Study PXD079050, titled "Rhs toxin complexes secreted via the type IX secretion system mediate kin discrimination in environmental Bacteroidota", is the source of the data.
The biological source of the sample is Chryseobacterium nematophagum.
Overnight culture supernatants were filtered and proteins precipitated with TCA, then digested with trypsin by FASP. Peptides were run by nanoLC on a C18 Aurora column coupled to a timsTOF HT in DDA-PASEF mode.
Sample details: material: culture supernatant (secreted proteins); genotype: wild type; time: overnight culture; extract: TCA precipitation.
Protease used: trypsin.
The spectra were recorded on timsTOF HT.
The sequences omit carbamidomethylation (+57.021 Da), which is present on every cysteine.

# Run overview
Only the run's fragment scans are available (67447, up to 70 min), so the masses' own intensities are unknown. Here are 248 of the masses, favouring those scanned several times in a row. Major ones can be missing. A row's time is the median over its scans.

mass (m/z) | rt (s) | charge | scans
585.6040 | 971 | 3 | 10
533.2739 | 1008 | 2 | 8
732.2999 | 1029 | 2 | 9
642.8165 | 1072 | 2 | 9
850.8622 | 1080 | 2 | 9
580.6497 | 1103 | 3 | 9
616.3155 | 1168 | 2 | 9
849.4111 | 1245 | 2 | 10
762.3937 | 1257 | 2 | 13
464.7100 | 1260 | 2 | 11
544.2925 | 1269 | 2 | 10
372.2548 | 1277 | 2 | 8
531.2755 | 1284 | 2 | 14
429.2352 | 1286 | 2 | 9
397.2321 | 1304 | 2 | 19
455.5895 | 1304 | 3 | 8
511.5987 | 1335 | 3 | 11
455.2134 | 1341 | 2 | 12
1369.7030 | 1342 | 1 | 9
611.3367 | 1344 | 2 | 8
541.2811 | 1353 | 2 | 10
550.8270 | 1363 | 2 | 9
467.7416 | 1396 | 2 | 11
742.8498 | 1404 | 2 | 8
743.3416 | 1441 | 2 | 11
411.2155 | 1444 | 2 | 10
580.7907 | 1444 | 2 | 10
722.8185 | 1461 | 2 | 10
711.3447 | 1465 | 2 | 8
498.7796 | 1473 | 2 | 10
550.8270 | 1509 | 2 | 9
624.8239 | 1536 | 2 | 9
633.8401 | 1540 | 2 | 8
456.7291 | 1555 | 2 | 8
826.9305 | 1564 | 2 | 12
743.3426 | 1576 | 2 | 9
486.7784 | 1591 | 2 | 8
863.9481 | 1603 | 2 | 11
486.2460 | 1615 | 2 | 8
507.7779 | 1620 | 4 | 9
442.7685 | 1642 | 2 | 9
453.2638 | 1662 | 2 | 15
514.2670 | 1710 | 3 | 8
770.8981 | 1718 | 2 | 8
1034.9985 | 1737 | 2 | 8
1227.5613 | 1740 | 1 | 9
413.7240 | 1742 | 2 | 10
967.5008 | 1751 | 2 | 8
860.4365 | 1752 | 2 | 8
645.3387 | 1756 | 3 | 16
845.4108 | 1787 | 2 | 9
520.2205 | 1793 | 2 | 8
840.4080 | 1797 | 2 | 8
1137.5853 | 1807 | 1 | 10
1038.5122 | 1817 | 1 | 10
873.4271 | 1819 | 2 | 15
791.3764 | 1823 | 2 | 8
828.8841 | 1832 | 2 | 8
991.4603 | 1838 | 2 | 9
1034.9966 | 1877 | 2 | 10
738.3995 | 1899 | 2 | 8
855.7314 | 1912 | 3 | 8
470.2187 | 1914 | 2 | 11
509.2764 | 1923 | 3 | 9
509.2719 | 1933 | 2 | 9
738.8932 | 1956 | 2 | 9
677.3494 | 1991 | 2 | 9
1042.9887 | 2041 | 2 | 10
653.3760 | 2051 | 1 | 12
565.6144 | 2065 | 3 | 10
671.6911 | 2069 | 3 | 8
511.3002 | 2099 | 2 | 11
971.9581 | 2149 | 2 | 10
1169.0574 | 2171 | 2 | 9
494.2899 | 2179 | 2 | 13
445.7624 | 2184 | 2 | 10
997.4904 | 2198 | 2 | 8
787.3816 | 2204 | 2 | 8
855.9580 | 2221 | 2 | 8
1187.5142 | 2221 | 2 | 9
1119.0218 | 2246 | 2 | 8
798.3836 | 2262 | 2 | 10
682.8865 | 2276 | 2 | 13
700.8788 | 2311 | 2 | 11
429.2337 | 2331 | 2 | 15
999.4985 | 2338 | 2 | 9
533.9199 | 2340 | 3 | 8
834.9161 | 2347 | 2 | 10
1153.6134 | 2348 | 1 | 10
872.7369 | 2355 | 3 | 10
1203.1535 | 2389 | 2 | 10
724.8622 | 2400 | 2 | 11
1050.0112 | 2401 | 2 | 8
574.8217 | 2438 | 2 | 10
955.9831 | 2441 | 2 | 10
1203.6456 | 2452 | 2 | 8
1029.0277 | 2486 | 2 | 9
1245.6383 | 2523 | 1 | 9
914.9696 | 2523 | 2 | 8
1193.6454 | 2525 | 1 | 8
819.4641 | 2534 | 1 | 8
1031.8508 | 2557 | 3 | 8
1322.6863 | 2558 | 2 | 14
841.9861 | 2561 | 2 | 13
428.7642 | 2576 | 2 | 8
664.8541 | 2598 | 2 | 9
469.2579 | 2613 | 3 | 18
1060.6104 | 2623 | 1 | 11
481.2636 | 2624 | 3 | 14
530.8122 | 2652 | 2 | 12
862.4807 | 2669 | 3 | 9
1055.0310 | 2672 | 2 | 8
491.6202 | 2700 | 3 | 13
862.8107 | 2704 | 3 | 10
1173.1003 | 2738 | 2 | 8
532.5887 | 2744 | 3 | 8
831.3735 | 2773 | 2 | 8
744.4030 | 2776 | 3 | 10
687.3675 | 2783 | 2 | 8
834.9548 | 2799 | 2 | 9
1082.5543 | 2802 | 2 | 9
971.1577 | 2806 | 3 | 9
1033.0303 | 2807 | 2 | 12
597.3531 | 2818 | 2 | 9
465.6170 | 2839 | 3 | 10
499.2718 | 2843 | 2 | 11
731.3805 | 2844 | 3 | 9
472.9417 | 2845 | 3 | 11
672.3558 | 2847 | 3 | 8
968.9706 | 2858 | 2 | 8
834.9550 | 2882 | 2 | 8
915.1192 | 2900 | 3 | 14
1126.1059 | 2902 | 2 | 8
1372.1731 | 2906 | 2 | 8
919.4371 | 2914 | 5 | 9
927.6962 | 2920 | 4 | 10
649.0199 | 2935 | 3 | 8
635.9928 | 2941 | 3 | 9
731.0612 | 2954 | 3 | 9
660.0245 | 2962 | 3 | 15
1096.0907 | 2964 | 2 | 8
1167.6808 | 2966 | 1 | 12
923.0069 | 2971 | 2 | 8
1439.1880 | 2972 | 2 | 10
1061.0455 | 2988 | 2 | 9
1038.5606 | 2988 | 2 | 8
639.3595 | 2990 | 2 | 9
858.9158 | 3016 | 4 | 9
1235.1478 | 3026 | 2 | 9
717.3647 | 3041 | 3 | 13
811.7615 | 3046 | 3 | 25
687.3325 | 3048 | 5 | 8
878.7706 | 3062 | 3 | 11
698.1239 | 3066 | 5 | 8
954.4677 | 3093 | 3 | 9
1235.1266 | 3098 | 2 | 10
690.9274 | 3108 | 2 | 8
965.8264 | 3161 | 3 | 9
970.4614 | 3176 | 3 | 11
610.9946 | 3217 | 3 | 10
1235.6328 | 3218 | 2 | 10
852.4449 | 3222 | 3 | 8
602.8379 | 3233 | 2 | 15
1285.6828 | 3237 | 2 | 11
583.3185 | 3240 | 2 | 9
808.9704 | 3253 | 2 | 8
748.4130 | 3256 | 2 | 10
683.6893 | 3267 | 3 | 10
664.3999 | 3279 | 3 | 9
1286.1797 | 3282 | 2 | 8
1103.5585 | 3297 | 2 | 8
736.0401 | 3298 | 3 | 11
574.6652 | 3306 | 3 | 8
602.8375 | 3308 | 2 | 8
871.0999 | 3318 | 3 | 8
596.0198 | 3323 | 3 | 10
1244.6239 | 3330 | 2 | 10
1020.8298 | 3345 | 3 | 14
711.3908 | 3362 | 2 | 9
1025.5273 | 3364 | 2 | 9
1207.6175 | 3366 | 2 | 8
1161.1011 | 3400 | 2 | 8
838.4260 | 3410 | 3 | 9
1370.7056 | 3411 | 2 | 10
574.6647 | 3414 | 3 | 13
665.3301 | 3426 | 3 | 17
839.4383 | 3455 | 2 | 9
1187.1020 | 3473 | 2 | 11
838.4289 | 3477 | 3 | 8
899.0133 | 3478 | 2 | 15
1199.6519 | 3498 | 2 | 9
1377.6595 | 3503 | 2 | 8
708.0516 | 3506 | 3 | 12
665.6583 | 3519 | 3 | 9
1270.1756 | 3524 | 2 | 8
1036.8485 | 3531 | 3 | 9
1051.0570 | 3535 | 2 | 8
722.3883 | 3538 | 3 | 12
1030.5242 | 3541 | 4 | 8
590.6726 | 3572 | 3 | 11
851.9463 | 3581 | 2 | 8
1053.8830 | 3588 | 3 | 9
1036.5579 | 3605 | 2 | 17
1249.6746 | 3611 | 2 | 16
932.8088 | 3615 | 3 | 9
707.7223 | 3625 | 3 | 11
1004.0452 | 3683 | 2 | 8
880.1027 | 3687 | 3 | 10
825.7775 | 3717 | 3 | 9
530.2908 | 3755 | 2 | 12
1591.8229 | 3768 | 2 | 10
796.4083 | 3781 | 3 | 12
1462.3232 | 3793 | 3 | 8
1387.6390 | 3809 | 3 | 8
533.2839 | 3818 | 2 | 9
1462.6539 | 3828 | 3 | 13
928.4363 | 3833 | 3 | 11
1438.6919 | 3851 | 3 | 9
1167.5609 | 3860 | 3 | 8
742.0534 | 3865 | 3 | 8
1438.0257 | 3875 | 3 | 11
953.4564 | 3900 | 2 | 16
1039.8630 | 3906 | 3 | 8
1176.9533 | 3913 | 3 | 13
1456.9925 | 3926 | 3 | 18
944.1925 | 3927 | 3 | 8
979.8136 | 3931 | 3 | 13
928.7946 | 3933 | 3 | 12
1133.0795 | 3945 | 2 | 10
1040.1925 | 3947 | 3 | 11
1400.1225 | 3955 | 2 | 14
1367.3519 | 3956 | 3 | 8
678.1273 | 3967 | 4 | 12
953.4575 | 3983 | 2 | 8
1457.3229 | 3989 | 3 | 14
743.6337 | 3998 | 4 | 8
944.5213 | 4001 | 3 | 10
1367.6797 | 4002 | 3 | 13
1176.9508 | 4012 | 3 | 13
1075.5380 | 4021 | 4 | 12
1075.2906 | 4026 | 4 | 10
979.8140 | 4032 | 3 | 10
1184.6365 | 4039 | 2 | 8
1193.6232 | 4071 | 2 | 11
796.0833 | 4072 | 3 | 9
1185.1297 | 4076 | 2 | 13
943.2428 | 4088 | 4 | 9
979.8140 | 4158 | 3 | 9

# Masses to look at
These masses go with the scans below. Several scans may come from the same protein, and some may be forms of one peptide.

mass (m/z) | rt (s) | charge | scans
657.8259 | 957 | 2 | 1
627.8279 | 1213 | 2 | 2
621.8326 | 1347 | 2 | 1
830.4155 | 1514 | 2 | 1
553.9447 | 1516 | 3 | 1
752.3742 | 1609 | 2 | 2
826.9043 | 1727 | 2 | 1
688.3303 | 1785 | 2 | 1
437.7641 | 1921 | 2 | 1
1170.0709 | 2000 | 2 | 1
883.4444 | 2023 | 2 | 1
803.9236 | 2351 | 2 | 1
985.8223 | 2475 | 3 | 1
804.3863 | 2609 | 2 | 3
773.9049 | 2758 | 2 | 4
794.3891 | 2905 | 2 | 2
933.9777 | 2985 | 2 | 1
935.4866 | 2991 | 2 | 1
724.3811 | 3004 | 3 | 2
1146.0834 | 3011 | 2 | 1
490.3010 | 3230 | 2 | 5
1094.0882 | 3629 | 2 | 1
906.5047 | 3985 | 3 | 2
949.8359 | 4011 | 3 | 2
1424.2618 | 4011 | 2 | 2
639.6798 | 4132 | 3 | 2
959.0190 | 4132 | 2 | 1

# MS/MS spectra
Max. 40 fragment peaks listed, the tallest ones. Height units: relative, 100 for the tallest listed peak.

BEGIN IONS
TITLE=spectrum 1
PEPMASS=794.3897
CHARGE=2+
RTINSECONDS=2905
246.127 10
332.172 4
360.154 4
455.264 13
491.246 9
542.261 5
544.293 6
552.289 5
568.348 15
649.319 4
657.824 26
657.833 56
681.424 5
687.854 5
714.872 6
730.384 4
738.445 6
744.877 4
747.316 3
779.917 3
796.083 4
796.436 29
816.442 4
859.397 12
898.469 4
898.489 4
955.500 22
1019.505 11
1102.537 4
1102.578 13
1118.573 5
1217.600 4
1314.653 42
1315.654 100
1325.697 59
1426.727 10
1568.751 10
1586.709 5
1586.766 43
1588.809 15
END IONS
Annotation: 455.26 [y4], 568.35 [y5 +L], 681.42 [y6 +I], 738.45 [y7 +G], 898.49 [y8 +C], 955.50 [y9 +G], 1102.58 [y10 +F], 1217.60 [y11 +D], 1314.65 [y12 +P], 657.83 [y12++], 649.32 [y12-NH3++], 246.13 [a2], 360.15 [int. PDF]
First choice: CLPDFGCGILPNPK
Certainty: almost certain, 99%
Source protein: RHS repeat protein (D1632_08815, A0A3M7LCD3)

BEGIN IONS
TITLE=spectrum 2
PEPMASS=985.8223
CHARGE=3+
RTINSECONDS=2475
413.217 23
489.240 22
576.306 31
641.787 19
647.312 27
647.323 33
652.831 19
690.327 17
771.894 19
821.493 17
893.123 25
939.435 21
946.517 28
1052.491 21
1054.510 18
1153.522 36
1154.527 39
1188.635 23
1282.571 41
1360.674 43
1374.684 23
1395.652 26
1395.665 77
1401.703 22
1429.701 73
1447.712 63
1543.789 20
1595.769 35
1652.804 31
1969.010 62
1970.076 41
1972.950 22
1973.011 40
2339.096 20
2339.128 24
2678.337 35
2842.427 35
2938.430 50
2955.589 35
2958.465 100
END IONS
Annotation: 413.22 [y3 +HEK], 647.31 [y5 +YA], 1052.49 [y8 +NYQ], 1153.52 [y9 +T], 1282.57 [y10 +E], 641.79 [y10++], 1395.65 [y11 +I], 1595.77 [y13 +SI], 1652.80 [y14 +G], 2339.13 [y21], 893.12 [y24+++ +PLK], 489.24 [b4], 1188.64 [b11], 1360.67 [b13 +DG], 1447.71 [b14 +S], 1429.70 [b14-H2O], 1543.79 [b15-NH3], 771.89 [b15-H2O++], 1154.53 [y9 isotope]
First choice: DYPLKQTVTAADGSIIETNYQYAHEK
Certainty: highly likely, 90%
Source protein: RHS repeat protein (D1632_08815, A0A3M7LCD3)

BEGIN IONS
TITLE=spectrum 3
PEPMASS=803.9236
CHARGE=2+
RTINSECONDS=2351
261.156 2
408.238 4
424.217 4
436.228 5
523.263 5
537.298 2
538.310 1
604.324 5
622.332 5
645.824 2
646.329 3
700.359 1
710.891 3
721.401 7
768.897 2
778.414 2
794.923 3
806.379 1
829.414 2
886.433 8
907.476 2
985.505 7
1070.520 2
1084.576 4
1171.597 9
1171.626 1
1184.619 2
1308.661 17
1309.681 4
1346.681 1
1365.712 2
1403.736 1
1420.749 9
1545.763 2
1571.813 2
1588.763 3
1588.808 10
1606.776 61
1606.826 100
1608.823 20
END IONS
Annotation: 261.16 [y3 +GGK], 424.22 [y4 +Y], 537.30 [y5 +L], 700.36 [y6 +Y], 829.41 [y7 +E], 886.43 [y8 +G], 985.51 [y9 +V], 1084.58 [y10 +V], 1171.60 [y11 +S], 1308.66 [y12 +H], 436.23 [b4], 523.26 [b5 +S], 622.33 [b6 +V], 721.40 [b7 +V], 778.41 [b8 +G], 907.48 [b9 +E], 1070.52 [b10 +Y], 1346.68 [b12 +LY], 645.82 [y12-H2O++], 646.33 [y12-NH3++], 1403.74 [y13-H2O], 604.32 [b6-H2O], 408.24 [a4], 794.92 [prec-H2O++], 1606.83 [prec]
First choice: ANLHSVVGEYLYGGK
Certainty: almost certain, 99%
Source protein: RHS repeat protein (D1632_08815, A0A3M7LCD3)

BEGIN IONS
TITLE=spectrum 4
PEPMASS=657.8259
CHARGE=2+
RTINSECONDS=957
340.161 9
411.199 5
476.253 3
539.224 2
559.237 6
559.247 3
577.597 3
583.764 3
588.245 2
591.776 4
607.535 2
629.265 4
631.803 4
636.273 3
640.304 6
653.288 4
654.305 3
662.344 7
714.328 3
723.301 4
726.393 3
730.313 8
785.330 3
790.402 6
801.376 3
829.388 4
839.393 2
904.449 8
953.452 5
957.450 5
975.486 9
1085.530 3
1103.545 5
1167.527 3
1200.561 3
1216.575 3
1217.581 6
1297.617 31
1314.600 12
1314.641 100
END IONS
Annotation: 476.25 [y4], 662.34 [y6 +SV], 790.40 [y7 +Q], 904.45 [y8 +N], 975.49 [y9 +A], 1103.55 [y10 +Q], 1217.58 [y11 +N], 340.16 [b3 +PNQ], 411.20 [b4 +A], 653.29 [b6 +NQ], 839.39 [b8 +SV], 953.45 [b9 +N], 1085.53 [y10-H2O], 1200.56 [y11-NH3], 636.27 [b6-NH3], 723.30 [b7-NH3], 1314.64 [prec]
First choice: PNQANQSVNTNK
Certainty: almost certain, 99%
Source protein: RHS repeat protein (D1632_08815, A0A3M7LCD3)

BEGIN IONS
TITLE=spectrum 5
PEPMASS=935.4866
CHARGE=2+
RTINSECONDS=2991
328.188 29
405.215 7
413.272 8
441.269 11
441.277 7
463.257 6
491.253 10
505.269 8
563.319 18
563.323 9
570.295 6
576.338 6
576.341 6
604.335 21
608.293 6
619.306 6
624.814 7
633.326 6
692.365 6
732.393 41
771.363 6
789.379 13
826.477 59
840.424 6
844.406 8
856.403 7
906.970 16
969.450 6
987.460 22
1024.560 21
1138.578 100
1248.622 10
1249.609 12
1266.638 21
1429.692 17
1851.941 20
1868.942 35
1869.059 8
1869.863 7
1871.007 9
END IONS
Annotation: 563.32 [y5], 692.37 [y6 +E], 1138.58 [y10], 1266.64 [y11 +Q], 1429.69 [y12 +Y], 328.19 [b3 +IDV], 441.27 [b4 +I], 604.34 [b5 +Y], 732.39 [b6 +Q], 1248.62 [y11-H2O], 1249.61 [y11-NH3], 624.81 [y11-H2O++], 576.34 [a5], 405.22 [int. IYQ], 491.25 [int. DVIY]
First choice: IDVIYQPTTFEPTAFK
Certainty: highly likely, 90%
Source protein: RHS repeat protein (D1632_08815, A0A3M7LCD3)

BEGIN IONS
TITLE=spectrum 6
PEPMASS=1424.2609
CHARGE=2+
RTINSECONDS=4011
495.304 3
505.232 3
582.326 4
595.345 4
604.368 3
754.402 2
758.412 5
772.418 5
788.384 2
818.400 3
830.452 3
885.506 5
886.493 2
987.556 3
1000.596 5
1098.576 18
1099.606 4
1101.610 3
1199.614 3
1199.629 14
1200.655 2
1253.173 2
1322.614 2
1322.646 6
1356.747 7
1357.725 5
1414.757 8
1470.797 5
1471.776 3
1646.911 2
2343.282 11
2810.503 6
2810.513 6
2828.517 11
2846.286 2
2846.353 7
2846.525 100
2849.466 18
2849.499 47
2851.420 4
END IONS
Annotation: 604.37 [y6], 1000.60 [y10], 2343.28 [y23], 505.23 [b4], 788.38 [b7 +PVS], 1322.61 [b12]
First choice: FEEVPVSNYTGVPDISIPIVSLSSGLK
Certainty: about even, 60%
Alternatives: other [about even, 40%]
Source protein: RHS repeat protein (D1632_08815, A0A3M7LCD3), if the peptide is right
Probable co-eluting peptide: GATLIGSTALTTSTVTGLTPATAYTFTVK, charge 2, m/z 1422.77; its peaks: 595.35 [y5], 758.41 [y6], 772.42 [b9], 885.51 [b10], 1199.63 [y11]

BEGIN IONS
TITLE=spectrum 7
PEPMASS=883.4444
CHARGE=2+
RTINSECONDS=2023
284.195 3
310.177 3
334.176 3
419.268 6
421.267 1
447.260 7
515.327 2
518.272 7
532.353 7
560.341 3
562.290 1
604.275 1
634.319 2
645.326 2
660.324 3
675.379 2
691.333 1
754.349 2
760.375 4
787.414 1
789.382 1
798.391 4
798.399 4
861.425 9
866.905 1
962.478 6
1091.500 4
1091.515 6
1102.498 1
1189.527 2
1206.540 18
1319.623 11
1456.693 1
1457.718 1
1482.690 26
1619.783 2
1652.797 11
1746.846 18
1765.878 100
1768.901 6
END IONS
Annotation: 310.18 [y2 +YK], 518.27 [y4 +HA], 760.38 [y6 +NQ], 861.43 [y7 +T], 962.48 [y8 +T], 1091.52 [y9 +E], 1206.54 [y10 +D], 1319.62 [y11 +L], 660.32 [y11++], 1482.69 [y12 +Y], 798.39 [y13++ +I], 1652.80 [y14 +G], 284.20 [b3 +IGI], 447.26 [b4 +Y], 560.34 [b5 +L], 675.38 [b6 +D], 1456.69 [b13], 1619.78 [b14 +Y], 1189.53 [y10-NH3], 789.38 [y13-H2O++], 419.27 [a4], 532.35 [a5], 1765.88 [prec], 334.18 [int. GIY]
First choice: IGIYLDETTNQHAYK
Certainty: almost certain, 99%
Source protein: RHS repeat protein (D1632_08815, A0A3M7LCD3)

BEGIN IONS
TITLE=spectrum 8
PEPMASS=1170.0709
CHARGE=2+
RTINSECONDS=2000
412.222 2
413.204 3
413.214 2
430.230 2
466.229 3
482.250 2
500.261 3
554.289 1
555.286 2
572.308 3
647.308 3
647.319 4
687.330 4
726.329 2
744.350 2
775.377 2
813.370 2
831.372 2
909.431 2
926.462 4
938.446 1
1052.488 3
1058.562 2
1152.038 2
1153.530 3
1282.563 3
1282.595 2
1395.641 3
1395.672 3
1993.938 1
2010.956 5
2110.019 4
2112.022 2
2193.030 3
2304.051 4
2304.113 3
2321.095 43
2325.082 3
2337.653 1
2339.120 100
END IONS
Compared with scan 2, this peptide measures about 616.32 Da lighter. The peaks in common include scan 2's y3, y5, y8, y9, y10 and y11. Shifted by that mass: scan 2's b11 to 572.31 (b6 here), b13 to 744.35 (b8 here).
Annotation: 413.21 [y3 +HEK], 647.32 [y5 +YA], 775.38 [y6 +Q], 938.45 [y7 +Y], 1052.49 [y8 +N], 1153.53 [y9 +T], 1282.56 [y10 +E], 1395.64 [y11 +I], 2010.96 [y18], 2110.02 [y19 +V], 430.23 [b4], 572.31 [b6 +AA], 687.33 [b7 +D], 744.35 [b8 +G], 831.37 [b9 +S], 2193.03 [b20], 1993.94 [y18-NH3], 412.22 [b4-H2O], 413.20 [b4-NH3], 554.29 [b6-H2O], 555.29 [b6-NH3], 726.33 [b8-H2O], 813.37 [b9-H2O], 926.46 [b10-H2O], 2339.12 [prec]
First choice: QTVTAADGSIIETNYQYAHEK
Certainty: almost certain, 99%
Source protein: RHS repeat protein (D1632_08815, A0A3M7LCD3)

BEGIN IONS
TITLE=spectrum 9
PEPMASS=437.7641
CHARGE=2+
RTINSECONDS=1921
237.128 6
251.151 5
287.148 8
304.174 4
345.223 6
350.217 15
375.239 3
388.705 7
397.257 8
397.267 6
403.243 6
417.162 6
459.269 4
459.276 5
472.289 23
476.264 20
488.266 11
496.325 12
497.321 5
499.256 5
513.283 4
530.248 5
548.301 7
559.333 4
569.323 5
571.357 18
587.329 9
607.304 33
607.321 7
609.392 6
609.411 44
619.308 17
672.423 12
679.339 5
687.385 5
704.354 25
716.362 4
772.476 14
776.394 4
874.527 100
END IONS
Annotation: 375.24 [y3 +SLR], 472.29 [y4 +P], 571.36 [y5 +V], 304.17 [b2 +FR], 403.24 [b3 +V], 587.33 [b5 +PS], 287.15 [b2-NH3], 569.32 [b5-H2O], 559.33 [a5], 874.53 [prec]
First choice: FRVPSLR
Certainty: almost certain, 98%
Source protein: Cytochrome-c peroxidase (D1631_01690, A0A3M7TCJ4)

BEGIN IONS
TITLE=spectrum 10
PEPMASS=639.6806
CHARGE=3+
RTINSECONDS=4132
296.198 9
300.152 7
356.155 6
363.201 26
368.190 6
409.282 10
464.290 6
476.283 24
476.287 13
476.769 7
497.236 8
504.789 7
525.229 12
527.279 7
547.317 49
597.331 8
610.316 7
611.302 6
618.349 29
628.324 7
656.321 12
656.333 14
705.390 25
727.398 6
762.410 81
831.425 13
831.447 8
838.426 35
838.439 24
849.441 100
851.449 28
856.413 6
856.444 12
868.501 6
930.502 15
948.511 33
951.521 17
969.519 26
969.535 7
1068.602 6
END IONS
Annotation: 363.20 [y3 +STR], 476.28 [y4 +L], 547.32 [y5 +A], 618.35 [y6 +A], 705.39 [y7 +S], 762.41 [y8 +G], 849.44 [y9 +S], 948.51 [y10 +V], 300.15 [b3 +EGL], 656.32 [b7], 856.44 [b9 +VT], 969.52 [b10 +L], 1068.60 [b11 +V], 831.43 [y9-H2O], 930.50 [y10-H2O], 525.23 [b6-H2O], 838.43 [b9-H2O], 951.52 [b10-H2O]
First choice: EGLGGEIVTLVSGSAALSTR
Certainty: almost certain, 99%
Source protein: Long-chain fatty acid--CoA ligase (D1631_13105, A0A3M7TGV2)

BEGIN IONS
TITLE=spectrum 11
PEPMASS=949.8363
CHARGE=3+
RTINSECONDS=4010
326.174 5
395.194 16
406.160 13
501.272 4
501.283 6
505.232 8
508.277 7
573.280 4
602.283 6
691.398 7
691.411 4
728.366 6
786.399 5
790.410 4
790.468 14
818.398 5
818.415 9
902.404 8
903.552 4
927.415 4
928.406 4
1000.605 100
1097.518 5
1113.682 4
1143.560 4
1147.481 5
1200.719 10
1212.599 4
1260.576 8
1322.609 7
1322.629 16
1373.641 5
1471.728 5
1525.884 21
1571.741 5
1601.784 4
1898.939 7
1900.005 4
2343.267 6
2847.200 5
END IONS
Annotation: 691.40 [y7], 790.47 [y8 +V], 903.55 [y9 +I], 1000.61 [y10 +P], 1113.68 [y11 +I], 1200.72 [y12 +S], 1525.88 [y15 +PDI], 2343.27 [y23], 406.16 [b3 +FEE], 505.23 [b4 +V], 602.28 [b5 +P], 1322.63 [b12], 326.17 [int. EVP]
First choice: FEEVPVSNYTGVPDISIPIVSLSSGLK
Certainty: highly likely, 90%
Source protein: RHS repeat protein (D1632_08815, A0A3M7LCD3)

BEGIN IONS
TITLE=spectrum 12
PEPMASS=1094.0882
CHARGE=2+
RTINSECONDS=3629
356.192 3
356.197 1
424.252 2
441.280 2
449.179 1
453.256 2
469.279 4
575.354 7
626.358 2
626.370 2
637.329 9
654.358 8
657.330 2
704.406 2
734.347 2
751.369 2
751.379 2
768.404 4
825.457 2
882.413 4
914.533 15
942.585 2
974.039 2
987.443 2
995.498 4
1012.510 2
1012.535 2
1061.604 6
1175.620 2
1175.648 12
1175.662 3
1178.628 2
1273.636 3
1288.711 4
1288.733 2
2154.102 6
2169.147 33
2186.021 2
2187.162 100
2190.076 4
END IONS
Annotation: 575.35 [y5], 914.53 [y8 +PLE], 1061.60 [y9 +F], 1175.65 [y10 +N], 1288.73 [y11 +I], 356.19 [b3 +QNL], 469.28 [b4 +I], 654.36 [b6 +NA], 768.40 [b7 +N], 1012.54 [b9 +MI], 1273.64 [b11 +NF], 637.33 [b6-NH3], 751.37 [b7-NH3], 882.41 [b8-NH3], 995.50 [b9-NH3], 626.37 [a6], 2187.16 [prec]
First choice: QNLINANMINFPLETSVIR
Certainty: almost certain, 99%
Source protein: RHS repeat protein (D1632_08815, A0A3M7LCD3)

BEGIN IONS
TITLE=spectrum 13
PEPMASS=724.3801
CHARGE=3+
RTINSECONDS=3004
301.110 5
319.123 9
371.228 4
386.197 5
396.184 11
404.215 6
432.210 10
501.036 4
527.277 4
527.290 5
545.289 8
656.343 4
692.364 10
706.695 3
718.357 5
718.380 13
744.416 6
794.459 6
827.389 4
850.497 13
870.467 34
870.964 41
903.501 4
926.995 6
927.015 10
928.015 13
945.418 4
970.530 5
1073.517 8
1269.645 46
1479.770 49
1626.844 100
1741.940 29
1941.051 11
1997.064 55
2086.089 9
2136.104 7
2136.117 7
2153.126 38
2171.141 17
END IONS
Annotation: 945.42 [y7], 1073.52 [y8 +K], 1269.65 [y10 +PV], 1479.77 [y12 +PI], 1626.84 [y13 +F], 870.47 [y14++ +I], 927.02 [y15++ +L], 970.53 [y16++ +S], 1997.06 [y17 +G], 319.12 [b4], 432.21 [b5 +L], 545.29 [b6 +I], 692.36 [b7 +F], 301.11 [b4-H2O], 527.28 [b6-H2O], 404.22 [a5], 718.38 [prec-H2O+++], 2171.14 [prec], 371.23 [int. GSLI], 870.96 [y14++ isotope]
First choice: SSGSLIFPIPVKEYDEVYK
Certainty: almost certain, 99%
Source protein: RHS repeat protein (D1632_08815, A0A3M7LCD3)

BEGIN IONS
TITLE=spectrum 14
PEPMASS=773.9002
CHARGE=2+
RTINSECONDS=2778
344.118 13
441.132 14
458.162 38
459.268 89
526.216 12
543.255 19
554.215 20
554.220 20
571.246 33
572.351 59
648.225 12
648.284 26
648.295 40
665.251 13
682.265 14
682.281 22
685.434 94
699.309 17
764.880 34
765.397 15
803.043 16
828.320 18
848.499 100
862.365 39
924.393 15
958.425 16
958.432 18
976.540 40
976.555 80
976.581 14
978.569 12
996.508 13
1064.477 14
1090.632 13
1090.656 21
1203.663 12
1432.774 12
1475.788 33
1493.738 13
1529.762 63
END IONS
Annotation: 459.27 [y5], 572.35 [y6 +L], 685.43 [y7 +L], 848.50 [y8 +Y], 976.56 [y9 +Q], 344.12 [b3 +NDN], 458.16 [b4 +N], 571.25 [b5 +L], 699.31 [b6 +Q], 862.37 [b7 +Y], 441.13 [b4-NH3], 554.22 [b5-NH3], 682.28 [b6-NH3], 958.43 [b8-NH3], 543.26 [a5], 765.40 [prec-NH3++]
First choice: NDNNLQYLLGAGVR
Certainty: almost certain, 99%
Source protein: RHS repeat protein (D1632_08815, A0A3M7LCD3)

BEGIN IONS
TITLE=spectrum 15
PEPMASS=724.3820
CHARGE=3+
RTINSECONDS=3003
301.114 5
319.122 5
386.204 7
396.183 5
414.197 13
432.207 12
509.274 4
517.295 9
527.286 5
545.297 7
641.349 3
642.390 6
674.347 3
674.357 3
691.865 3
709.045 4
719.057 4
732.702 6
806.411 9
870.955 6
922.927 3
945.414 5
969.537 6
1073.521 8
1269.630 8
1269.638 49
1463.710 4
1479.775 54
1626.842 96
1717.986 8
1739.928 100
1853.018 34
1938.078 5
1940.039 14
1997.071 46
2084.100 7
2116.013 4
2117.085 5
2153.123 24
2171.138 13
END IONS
Same precursor as scan 13 and at about the same time. Shared peaks include that scan's b5, b6, y7, y8, y10, y12, y13 and y17.
Annotation: 945.41 [y7], 1073.52 [y8 +K], 1269.64 [y10 +PV], 691.87 [y11++ +I], 1479.78 [y12 +P], 1626.84 [y13 +F], 1739.93 [y14 +I], 1853.02 [y15 +L], 1940.04 [y16 +S], 1997.07 [y17 +G], 2084.10 [y18 +S], 319.12 [b4], 432.21 [b5 +L], 545.30 [b6 +I], 301.11 [b4-H2O], 414.20 [b5-H2O], 527.29 [b6-H2O], 674.35 [b7-H2O], 517.30 [a6], 2171.14 [prec]
First choice: SSGSLIFPIPVKEYDEVYK
Certainty: almost certain, 99%
Source protein: RHS repeat protein (D1632_08815, A0A3M7LCD3)

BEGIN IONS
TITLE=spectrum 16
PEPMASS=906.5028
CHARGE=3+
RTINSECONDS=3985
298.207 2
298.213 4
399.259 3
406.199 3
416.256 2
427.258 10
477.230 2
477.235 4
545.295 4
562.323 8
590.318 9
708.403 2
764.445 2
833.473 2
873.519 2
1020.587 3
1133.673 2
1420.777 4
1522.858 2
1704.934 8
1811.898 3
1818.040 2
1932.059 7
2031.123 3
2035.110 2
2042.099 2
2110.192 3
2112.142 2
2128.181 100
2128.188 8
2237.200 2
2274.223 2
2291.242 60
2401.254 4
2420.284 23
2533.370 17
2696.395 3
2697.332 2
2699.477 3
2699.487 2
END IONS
Annotation: 873.52 [y7], 1020.59 [y8 +F], 1133.67 [y9 +L], 1420.78 [y12 +GTE], 1704.93 [y15 +GQV], 1932.06 [y17 +NL], 2031.12 [y18 +V], 2128.18 [y19 +P], 2291.24 [y20 +Y], 2420.28 [y21 +E], 2533.37 [y22 +L], 298.21 [b3 +ALL], 427.26 [b4 +E], 590.32 [b5 +Y], 2274.22 [y20-NH3], 399.26 [a4], 562.32 [a5], 406.20 [int. LEY]
First choice: ALLEYPVNLGQVGTELFQTDILRK
Certainty: almost certain, 99%
Source protein: RHS repeat protein (D1632_08815, A0A3M7LCD3)

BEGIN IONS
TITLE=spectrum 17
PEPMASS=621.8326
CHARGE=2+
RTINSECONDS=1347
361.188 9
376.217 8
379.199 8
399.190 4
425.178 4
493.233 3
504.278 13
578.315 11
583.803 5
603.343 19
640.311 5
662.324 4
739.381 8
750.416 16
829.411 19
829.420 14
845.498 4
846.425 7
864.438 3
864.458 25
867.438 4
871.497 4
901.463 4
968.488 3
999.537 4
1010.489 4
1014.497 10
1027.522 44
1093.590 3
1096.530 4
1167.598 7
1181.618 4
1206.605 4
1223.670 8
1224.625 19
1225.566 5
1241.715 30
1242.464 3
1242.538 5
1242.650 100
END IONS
Annotation: 376.22 [y3 +TQK], 504.28 [y4 +Q], 603.34 [y5 +V], 750.42 [y6 +F], 864.46 [y7 +N], 1027.52 [y8 +Y], 578.32 [y9++ +K], 379.20 [b3 +SKY], 640.31 [b5 +NF], 739.38 [b6 +V], 867.44 [b7 +Q], 968.49 [b8 +T], 1096.53 [b9 +Q], 1010.49 [y8-NH3], 361.19 [b3-H2O], 1242.65 [prec]
First choice: SKYNFVQTQK
Certainty: almost certain, 99%
Source protein: RHS repeat protein (D1632_08815, A0A3M7LCD3)

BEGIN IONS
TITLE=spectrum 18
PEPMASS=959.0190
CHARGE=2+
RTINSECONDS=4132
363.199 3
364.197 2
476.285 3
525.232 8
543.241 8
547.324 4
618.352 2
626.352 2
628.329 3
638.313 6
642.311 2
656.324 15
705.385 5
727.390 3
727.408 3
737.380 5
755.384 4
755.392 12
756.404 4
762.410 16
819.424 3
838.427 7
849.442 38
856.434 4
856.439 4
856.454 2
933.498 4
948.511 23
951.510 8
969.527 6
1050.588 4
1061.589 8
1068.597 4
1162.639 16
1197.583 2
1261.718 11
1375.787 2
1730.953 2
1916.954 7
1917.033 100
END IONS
The same neutral mass as scan 10, in a different charge state and at about the same time. Shared peaks include that scan's y3, y4, y5, y6, y7, y8, y9 and y10.
Annotation: 363.20 [y3 +STR], 476.29 [y4 +L], 547.32 [y5 +A], 618.35 [y6 +A], 705.39 [y7 +S], 762.41 [y8 +G], 849.44 [y9 +S], 948.51 [y10 +V], 1061.59 [y11 +L], 1162.64 [y12 +T], 1261.72 [y13 +V], 1730.95 [y18], 543.24 [b6], 656.32 [b7 +I], 755.39 [b8 +V], 856.44 [b9 +T], 969.53 [b10 +L], 1068.60 [b11 +V], 525.23 [b6-H2O], 638.31 [b7-H2O], 737.38 [b8-H2O], 838.43 [b9-H2O], 951.51 [b10-H2O], 1050.59 [b11-H2O], 628.33 [a7], 1917.03 [prec]
First choice: EGLGGEIVTLVSGSAALSTR
Certainty: almost certain, 99%
Source protein: Long-chain fatty acid--CoA ligase (D1631_13105, A0A3M7TGV2)

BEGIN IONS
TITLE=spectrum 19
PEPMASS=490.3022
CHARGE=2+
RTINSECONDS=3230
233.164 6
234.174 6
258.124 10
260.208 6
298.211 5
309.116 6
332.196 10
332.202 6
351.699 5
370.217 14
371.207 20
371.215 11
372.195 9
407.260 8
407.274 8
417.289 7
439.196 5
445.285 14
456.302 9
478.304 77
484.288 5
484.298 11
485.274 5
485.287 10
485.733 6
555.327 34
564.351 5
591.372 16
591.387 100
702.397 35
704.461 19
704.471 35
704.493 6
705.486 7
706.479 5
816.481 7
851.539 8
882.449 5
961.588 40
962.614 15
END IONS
Annotation: 478.30 [y4], 591.39 [y5 +I], 704.47 [y6 +I], 851.54 [y7 +F], 258.12 [b2-H2O], 371.21 [b3-H2O], 372.20 [b3-NH3], 484.29 [b4-H2O], 485.27 [b4-NH3], 555.33 [b5-H2O], 702.40 [b6-H2O], 298.21 [int. IIA], 332.20 [int. IAF]
First choice: QFIIAFLK
Certainty: almost certain, 99%
Source protein: Cytochrome-c peroxidase (D1631_01690, A0A3M7TCJ4)

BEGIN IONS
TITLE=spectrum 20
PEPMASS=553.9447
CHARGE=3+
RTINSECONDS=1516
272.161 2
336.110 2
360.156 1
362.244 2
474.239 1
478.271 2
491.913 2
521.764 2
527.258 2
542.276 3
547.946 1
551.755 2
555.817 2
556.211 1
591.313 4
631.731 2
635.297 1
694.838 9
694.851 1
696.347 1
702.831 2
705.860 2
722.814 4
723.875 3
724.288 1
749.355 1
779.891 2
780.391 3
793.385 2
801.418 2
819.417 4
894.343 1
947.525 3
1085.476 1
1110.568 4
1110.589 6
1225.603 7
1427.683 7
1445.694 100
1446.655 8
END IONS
Annotation: 362.24 [y3 +SKK], 591.31 [y5 +ND], 819.42 [y7 +DI], 947.53 [y8 +K], 1110.59 [y9 +Y], 1225.60 [y10 +D], 694.84 [y11++ +Y], 1445.69 [y12 +G], 779.89 [y13++ +I], 272.16 [b3 +TIG], 801.42 [y7-H2O], 1427.68 [y12-H2O], 547.95 [prec-H2O+++], 780.39 [y13++ isotope]
First choice: TIGYDYKDINDSKK
Certainty: almost certain, 99%
Source protein: RHS repeat protein (D1632_08815, A0A3M7LCD3)

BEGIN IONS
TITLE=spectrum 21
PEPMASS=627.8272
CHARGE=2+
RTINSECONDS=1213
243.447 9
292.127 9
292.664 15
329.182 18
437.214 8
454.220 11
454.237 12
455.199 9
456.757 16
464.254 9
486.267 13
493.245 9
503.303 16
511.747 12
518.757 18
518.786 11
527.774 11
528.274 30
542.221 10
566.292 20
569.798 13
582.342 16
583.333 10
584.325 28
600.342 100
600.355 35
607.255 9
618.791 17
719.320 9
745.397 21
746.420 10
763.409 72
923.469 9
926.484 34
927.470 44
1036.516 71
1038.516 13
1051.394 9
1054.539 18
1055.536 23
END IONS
Annotation: 503.30 [y4], 600.34 [y5 +P], 763.41 [y6 +Y], 926.48 [y7 +Y], 1054.54 [y8 +Q], 527.77 [y8++], 584.33 [y9++ +I], 329.18 [b3 +SIQ], 486.27 [y4-NH3], 583.33 [y5-NH3], 455.20 [int. QYY], 1055.54 [y8 isotope]
First choice: SIQYYPNNKK
Certainty: almost certain, 99%
Source protein: RHS repeat protein (D1632_08815, A0A3M7LCD3)

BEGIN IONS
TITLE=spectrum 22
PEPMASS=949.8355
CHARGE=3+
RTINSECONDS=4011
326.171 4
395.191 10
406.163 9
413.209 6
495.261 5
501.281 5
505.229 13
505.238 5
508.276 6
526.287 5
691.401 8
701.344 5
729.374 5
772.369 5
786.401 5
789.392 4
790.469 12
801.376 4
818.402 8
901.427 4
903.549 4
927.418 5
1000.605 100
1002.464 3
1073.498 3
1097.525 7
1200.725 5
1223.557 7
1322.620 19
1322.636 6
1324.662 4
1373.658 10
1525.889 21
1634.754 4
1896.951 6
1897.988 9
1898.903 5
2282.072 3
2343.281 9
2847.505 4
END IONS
Same precursor as scan 11 and at about the same time. Shared peaks include that scan's b12, y7, y8, y9, y10, y12, y15 and y23.
Annotation: 691.40 [y7], 790.47 [y8 +V], 903.55 [y9 +I], 1000.61 [y10 +P], 1200.73 [y12 +SI], 1525.89 [y15 +PDI], 2343.28 [y23], 406.16 [b3 +FEE], 505.23 [b4 +V], 701.34 [b6 +PV], 1223.56 [b11], 1322.62 [b12 +V], 2847.51 [prec], 326.17 [int. EVP], 526.29 [int. PDISI]
First choice: FEEVPVSNYTGVPDISIPIVSLSSGLK
Certainty: highly likely, 90%
Source protein: RHS repeat protein (D1632_08815, A0A3M7LCD3)

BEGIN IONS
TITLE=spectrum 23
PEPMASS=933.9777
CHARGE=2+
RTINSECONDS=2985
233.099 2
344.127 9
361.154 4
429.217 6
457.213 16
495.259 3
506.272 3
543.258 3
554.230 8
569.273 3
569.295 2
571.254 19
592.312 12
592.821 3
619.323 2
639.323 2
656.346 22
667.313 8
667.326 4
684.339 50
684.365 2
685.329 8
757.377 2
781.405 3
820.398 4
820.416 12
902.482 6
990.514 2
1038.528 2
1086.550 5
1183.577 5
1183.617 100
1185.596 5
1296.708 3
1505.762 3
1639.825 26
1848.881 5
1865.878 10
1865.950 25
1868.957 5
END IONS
Annotation: 619.32 [y5], 902.48 [y8 +PSV], 495.26 [y9++ +S], 1086.55 [y10 +P], 1183.62 [y11 +P], 592.31 [y11++], 1296.71 [y12 +I], 1639.83 [y15 +PDM], 820.42 [y15++], 571.25 [b5], 684.34 [b6 +I], 781.41 [b7 +P], 554.23 [b5-NH3], 667.31 [b6-NH3], 543.26 [a5], 656.35 [a6], 344.13 [int. PDM], 457.21 [int. LPDM]
First choice: NLPDMIPPSPSVNNLMK
Certainty: highly likely, 90%
Source protein: RHS repeat protein (D1632_08815, A0A3M7LCD3)

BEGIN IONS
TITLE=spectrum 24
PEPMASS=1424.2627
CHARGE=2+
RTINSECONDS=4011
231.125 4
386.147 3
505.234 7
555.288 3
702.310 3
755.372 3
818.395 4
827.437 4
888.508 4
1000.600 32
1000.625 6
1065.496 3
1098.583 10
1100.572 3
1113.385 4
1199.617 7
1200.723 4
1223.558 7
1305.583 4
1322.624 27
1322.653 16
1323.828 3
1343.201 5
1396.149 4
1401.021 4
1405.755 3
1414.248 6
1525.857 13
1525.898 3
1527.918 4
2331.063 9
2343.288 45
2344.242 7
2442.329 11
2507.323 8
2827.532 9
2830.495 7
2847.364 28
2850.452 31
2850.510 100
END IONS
The same neutral mass as scan 11, in a different charge state and at about the same time. The peaks in common include that scan's b4, b12, y10, y12, y15 and y23.
Annotation: 1000.60 [y10], 1200.72 [y12 +SI], 1525.90 [y15 +PDI], 2343.29 [y23], 2442.33 [y24 +V], 505.23 [b4], 1065.50 [b9], 1223.56 [b11 +TG], 1322.62 [b12 +V], 1305.58 [b12-NH3]
First choice: FEEVPVSNYTGVPDISIPIVSLSSGLK
Certainty: highly likely, 90%
Source protein: RHS repeat protein (D1632_08815, A0A3M7LCD3)

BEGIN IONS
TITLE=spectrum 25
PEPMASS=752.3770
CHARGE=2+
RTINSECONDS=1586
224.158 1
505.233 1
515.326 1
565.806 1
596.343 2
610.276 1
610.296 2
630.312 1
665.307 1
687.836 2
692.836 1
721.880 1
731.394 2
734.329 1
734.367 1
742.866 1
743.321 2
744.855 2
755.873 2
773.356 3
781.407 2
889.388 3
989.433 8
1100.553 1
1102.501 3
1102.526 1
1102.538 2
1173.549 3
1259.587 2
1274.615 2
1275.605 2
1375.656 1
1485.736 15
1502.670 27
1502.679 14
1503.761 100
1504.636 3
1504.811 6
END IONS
Annotation: 610.30 [y5], 773.36 [y6 +Y], 989.43 [y8 +TD], 1102.53 [y9 +I], 1173.55 [y10 +A], 1274.62 [y11 +T], 1375.66 [y12 +T], 515.33 [b5], 731.39 [b7 +TD], 665.31 [b12++]
First choice: KTTAITDYAYNSR
Certainty: highly likely, 90%
Source protein: RHS repeat protein (D1632_08815, A0A3M7LCD3)

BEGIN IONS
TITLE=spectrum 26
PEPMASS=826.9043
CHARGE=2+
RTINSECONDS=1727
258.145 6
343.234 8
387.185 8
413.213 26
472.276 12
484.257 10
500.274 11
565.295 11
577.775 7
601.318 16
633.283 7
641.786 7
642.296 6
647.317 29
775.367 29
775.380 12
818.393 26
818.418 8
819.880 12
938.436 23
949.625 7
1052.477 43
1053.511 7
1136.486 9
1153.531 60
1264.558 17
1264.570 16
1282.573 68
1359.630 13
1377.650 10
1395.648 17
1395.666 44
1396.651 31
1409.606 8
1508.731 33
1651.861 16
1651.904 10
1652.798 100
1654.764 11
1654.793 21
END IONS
Against scan 8, the neutral mass is about 686.33 Da lighter. The peaks in common include that scan's y3, y5, y6, y7, y8, y9, y10 and y11.
Annotation: 413.21 [y3 +HEK], 484.26 [y4 +A], 647.32 [y5 +Y], 775.38 [y6 +Q], 938.44 [y7 +Y], 1052.48 [y8 +N], 1153.53 [y9 +T], 1282.57 [y10 +E], 641.79 [y10++], 1395.65 [y11 +I], 1508.73 [y12 +I], 258.15 [b3 +GSI], 500.27 [b5 +IE], 601.32 [b6 +T], 1377.65 [b12], 1136.49 [y9-NH3], 1264.56 [y10-H2O], 633.28 [y10-NH3++], 1359.63 [b12-H2O], 472.28 [a5], 818.39 [prec-NH3++], 1652.80 [prec]
First choice: GSIIETNYQYAHEK
Certainty: almost certain, 99%
Source protein: RHS repeat protein (D1632_08815, A0A3M7LCD3)

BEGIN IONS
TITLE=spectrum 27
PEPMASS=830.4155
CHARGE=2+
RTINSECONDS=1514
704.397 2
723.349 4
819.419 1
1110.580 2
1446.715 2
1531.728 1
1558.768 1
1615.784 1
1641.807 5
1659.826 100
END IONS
Annotation: 704.40 [y6], 819.42 [y7 +D], 1110.58 [y9 +YK], 723.35 [y12++ +GYD], 1558.77 [y13 +I], 1659.83 [prec]
First choice: TIGYDYKDINDSKK
Certainty: highly likely, 90%
Source protein: RHS repeat protein (D1632_08815, A0A3M7LCD3)

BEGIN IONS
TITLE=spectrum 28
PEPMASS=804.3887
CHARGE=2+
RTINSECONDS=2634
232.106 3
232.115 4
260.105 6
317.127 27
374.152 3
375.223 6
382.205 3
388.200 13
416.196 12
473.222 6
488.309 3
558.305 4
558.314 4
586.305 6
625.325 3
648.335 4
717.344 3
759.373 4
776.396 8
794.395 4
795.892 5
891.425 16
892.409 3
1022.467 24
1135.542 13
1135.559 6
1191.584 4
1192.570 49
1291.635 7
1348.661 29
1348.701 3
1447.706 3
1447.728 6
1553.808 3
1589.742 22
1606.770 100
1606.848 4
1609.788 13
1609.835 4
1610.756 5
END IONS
Annotation: -
First choice: none found

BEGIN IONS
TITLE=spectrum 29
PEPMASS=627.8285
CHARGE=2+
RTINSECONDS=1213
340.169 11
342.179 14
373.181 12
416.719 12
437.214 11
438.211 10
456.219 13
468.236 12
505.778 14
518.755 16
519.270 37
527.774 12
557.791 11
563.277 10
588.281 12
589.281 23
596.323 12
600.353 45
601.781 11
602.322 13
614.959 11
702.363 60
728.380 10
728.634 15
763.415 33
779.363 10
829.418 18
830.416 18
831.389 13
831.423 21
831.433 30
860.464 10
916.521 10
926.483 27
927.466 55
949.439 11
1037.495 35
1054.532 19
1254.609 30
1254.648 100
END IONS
Same precursor as scan 21 and at about the same time. Shared peaks include that scan's y5, y6, y7, y8 and y8++.
Annotation: 600.35 [y5], 763.42 [y6 +Y], 926.48 [y7 +Y], 1054.53 [y8 +Q], 527.77 [y8++]
First choice: SIQYYPNNKK
Certainty: highly likely, 90%
Source protein: RHS repeat protein (D1632_08815, A0A3M7LCD3)

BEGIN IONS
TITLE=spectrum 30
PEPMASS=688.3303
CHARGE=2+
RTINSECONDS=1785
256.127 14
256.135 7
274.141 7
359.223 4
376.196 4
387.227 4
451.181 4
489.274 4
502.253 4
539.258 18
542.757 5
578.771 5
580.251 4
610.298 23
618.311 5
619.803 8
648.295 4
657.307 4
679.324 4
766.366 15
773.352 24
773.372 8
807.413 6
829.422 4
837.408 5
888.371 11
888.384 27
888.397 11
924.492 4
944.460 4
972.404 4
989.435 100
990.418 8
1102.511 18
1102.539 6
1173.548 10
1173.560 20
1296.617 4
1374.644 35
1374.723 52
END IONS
Relative to scan 25, this peptide measures about 128.09 Da lighter. The peaks in common include scan 25's y5, y6, y8, y9 and y10. Moved by the same mass: scan 25's b5 to 387.23 (b4 here).
Annotation: 376.20 [y3 +NSR], 539.26 [y4 +Y], 610.30 [y5 +A], 773.35 [y6 +Y], 888.38 [y7 +D], 989.44 [y8 +T], 1102.51 [y9 +I], 1173.55 [y10 +A], 274.14 [b3 +TTA], 387.23 [b4 +I], 766.37 [b7 +TDY], 837.41 [b8 +A], 972.40 [y8-NH3], 542.76 [y9-H2O++], 578.77 [y10-NH3++], 256.13 [b3-H2O], 679.32 [prec-H2O++], 451.18 [int. TDYA]
First choice: TTAITDYAYNSR
Certainty: almost certain, 99%
Source protein: RHS repeat protein (D1632_08815, A0A3M7LCD3)

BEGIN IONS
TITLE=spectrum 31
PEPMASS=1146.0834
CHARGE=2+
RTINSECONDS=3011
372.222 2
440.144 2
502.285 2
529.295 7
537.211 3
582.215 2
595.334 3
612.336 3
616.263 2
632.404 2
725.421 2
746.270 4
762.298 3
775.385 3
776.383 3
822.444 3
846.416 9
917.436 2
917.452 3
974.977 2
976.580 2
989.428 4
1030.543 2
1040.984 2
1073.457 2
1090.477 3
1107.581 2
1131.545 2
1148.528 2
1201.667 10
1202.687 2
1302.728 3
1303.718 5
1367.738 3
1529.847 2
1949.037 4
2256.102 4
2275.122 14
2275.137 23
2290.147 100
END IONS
Annotation: 632.40 [y6], 1201.67 [y11], 1302.73 [y12 +T], 1529.85 [y14 +NL], 762.30 [b7], 989.43 [b9 +NL], 1090.48 [b10 +T], 582.22 [b6-NH3], 1073.46 [b10-NH3]
First choice: DNNPSAYNLTPEITESTLLAK
Certainty: about even, 60%
Alternatives: other [about even, 40%]
Source protein: RHS repeat protein (D1632_08815, A0A3M7LCD3), if the peptide is right
Probable co-eluting peptide: ITSQVTLNGNAYIAASGCVPQK, charge 2, m/z 1146.59; its peaks: 372.22 [y3], 529.30 [b5], 846.42 [y8], 917.45 [y9]

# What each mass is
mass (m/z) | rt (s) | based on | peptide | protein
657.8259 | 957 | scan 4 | PNQANQSVNTNK | RHS repeat protein (A0A3M7LCD3)
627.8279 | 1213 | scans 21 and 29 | SIQYYPNNKK | RHS repeat protein (A0A3M7LCD3)
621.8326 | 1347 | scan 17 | SKYNFVQTQK | RHS repeat protein (A0A3M7LCD3)
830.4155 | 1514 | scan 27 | TIGYDYKDINDSKK | RHS repeat protein (A0A3M7LCD3)
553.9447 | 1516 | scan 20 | TIGYDYKDINDSKK | RHS repeat protein (A0A3M7LCD3)
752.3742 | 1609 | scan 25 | KTTAITDYAYNSR | RHS repeat protein (A0A3M7LCD3)
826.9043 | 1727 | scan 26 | GSIIETNYQYAHEK | RHS repeat protein (A0A3M7LCD3)
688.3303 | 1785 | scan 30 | TTAITDYAYNSR | RHS repeat protein (A0A3M7LCD3)
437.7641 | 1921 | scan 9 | FRVPSLR | Cytochrome-c peroxidase (A0A3M7TCJ4)
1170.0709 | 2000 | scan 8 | QTVTAADGSIIETNYQYAHEK | RHS repeat protein (A0A3M7LCD3)
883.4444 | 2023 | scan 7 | IGIYLDETTNQHAYK | RHS repeat protein (A0A3M7LCD3)
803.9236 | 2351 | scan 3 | ANLHSVVGEYLYGGK | RHS repeat protein (A0A3M7LCD3)
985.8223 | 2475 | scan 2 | DYPLKQTVTAADGSIIETNYQYAHEK | RHS repeat protein (A0A3M7LCD3)
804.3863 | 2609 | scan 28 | unassigned | -
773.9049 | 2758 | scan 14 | NDNNLQYLLGAGVR | RHS repeat protein (A0A3M7LCD3)
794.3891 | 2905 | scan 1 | CLPDFGCGILPNPK | RHS repeat protein (A0A3M7LCD3)
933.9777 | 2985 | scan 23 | NLPDMIPPSPSVNNLMK | RHS repeat protein (A0A3M7LCD3)
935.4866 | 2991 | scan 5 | IDVIYQPTTFEPTAFK | RHS repeat protein (A0A3M7LCD3)
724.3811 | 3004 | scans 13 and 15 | SSGSLIFPIPVKEYDEVYK | RHS repeat protein (A0A3M7LCD3)
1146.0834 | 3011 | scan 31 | DNNPSAYNLTPEITESTLLAK (uncertain) | RHS repeat protein (A0A3M7LCD3), if the peptide is right
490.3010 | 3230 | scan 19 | QFIIAFLK | Cytochrome-c peroxidase (A0A3M7TCJ4)
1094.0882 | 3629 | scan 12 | QNLINANMINFPLETSVIR | RHS repeat protein (A0A3M7LCD3)
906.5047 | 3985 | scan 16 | ALLEYPVNLGQVGTELFQTDILRK | RHS repeat protein (A0A3M7LCD3)
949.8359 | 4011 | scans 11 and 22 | FEEVPVSNYTGVPDISIPIVSLSSGLK | RHS repeat protein (A0A3M7LCD3)
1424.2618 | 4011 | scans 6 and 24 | FEEVPVSNYTGVPDISIPIVSLSSGLK | RHS repeat protein (A0A3M7LCD3)
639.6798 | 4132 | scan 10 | EGLGGEIVTLVSGSAALSTR | Long-chain fatty acid--CoA ligase (A0A3M7TGV2)
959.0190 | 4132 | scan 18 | EGLGGEIVTLVSGSAALSTR | Long-chain fatty acid--CoA ligase (A0A3M7TGV2)

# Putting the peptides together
- Scans 1, 2, 3, 4, 5, 7, 8, 11, 12, 13, 14, 15, 16, 17, 20, 21, 22, 23, 24, 25, 26, 27, 29 and 30: 19 peptides of RHS repeat protein (D1632_08815, A0A3M7LCD3). These scans cover residues 19-62, 121-135, 145-156, 206-221, 446-459, 619-632, 648-714, 805-819, 864-911 and 914-932 of its 1122 residues. Scans 6 and 31 may belong here too.
- Scans 9 and 19: 2 peptides of Cytochrome-c peroxidase (D1631_01690, A0A3M7TCJ4). These scans cover residues 266-272 and 326-333 of its 348 residues.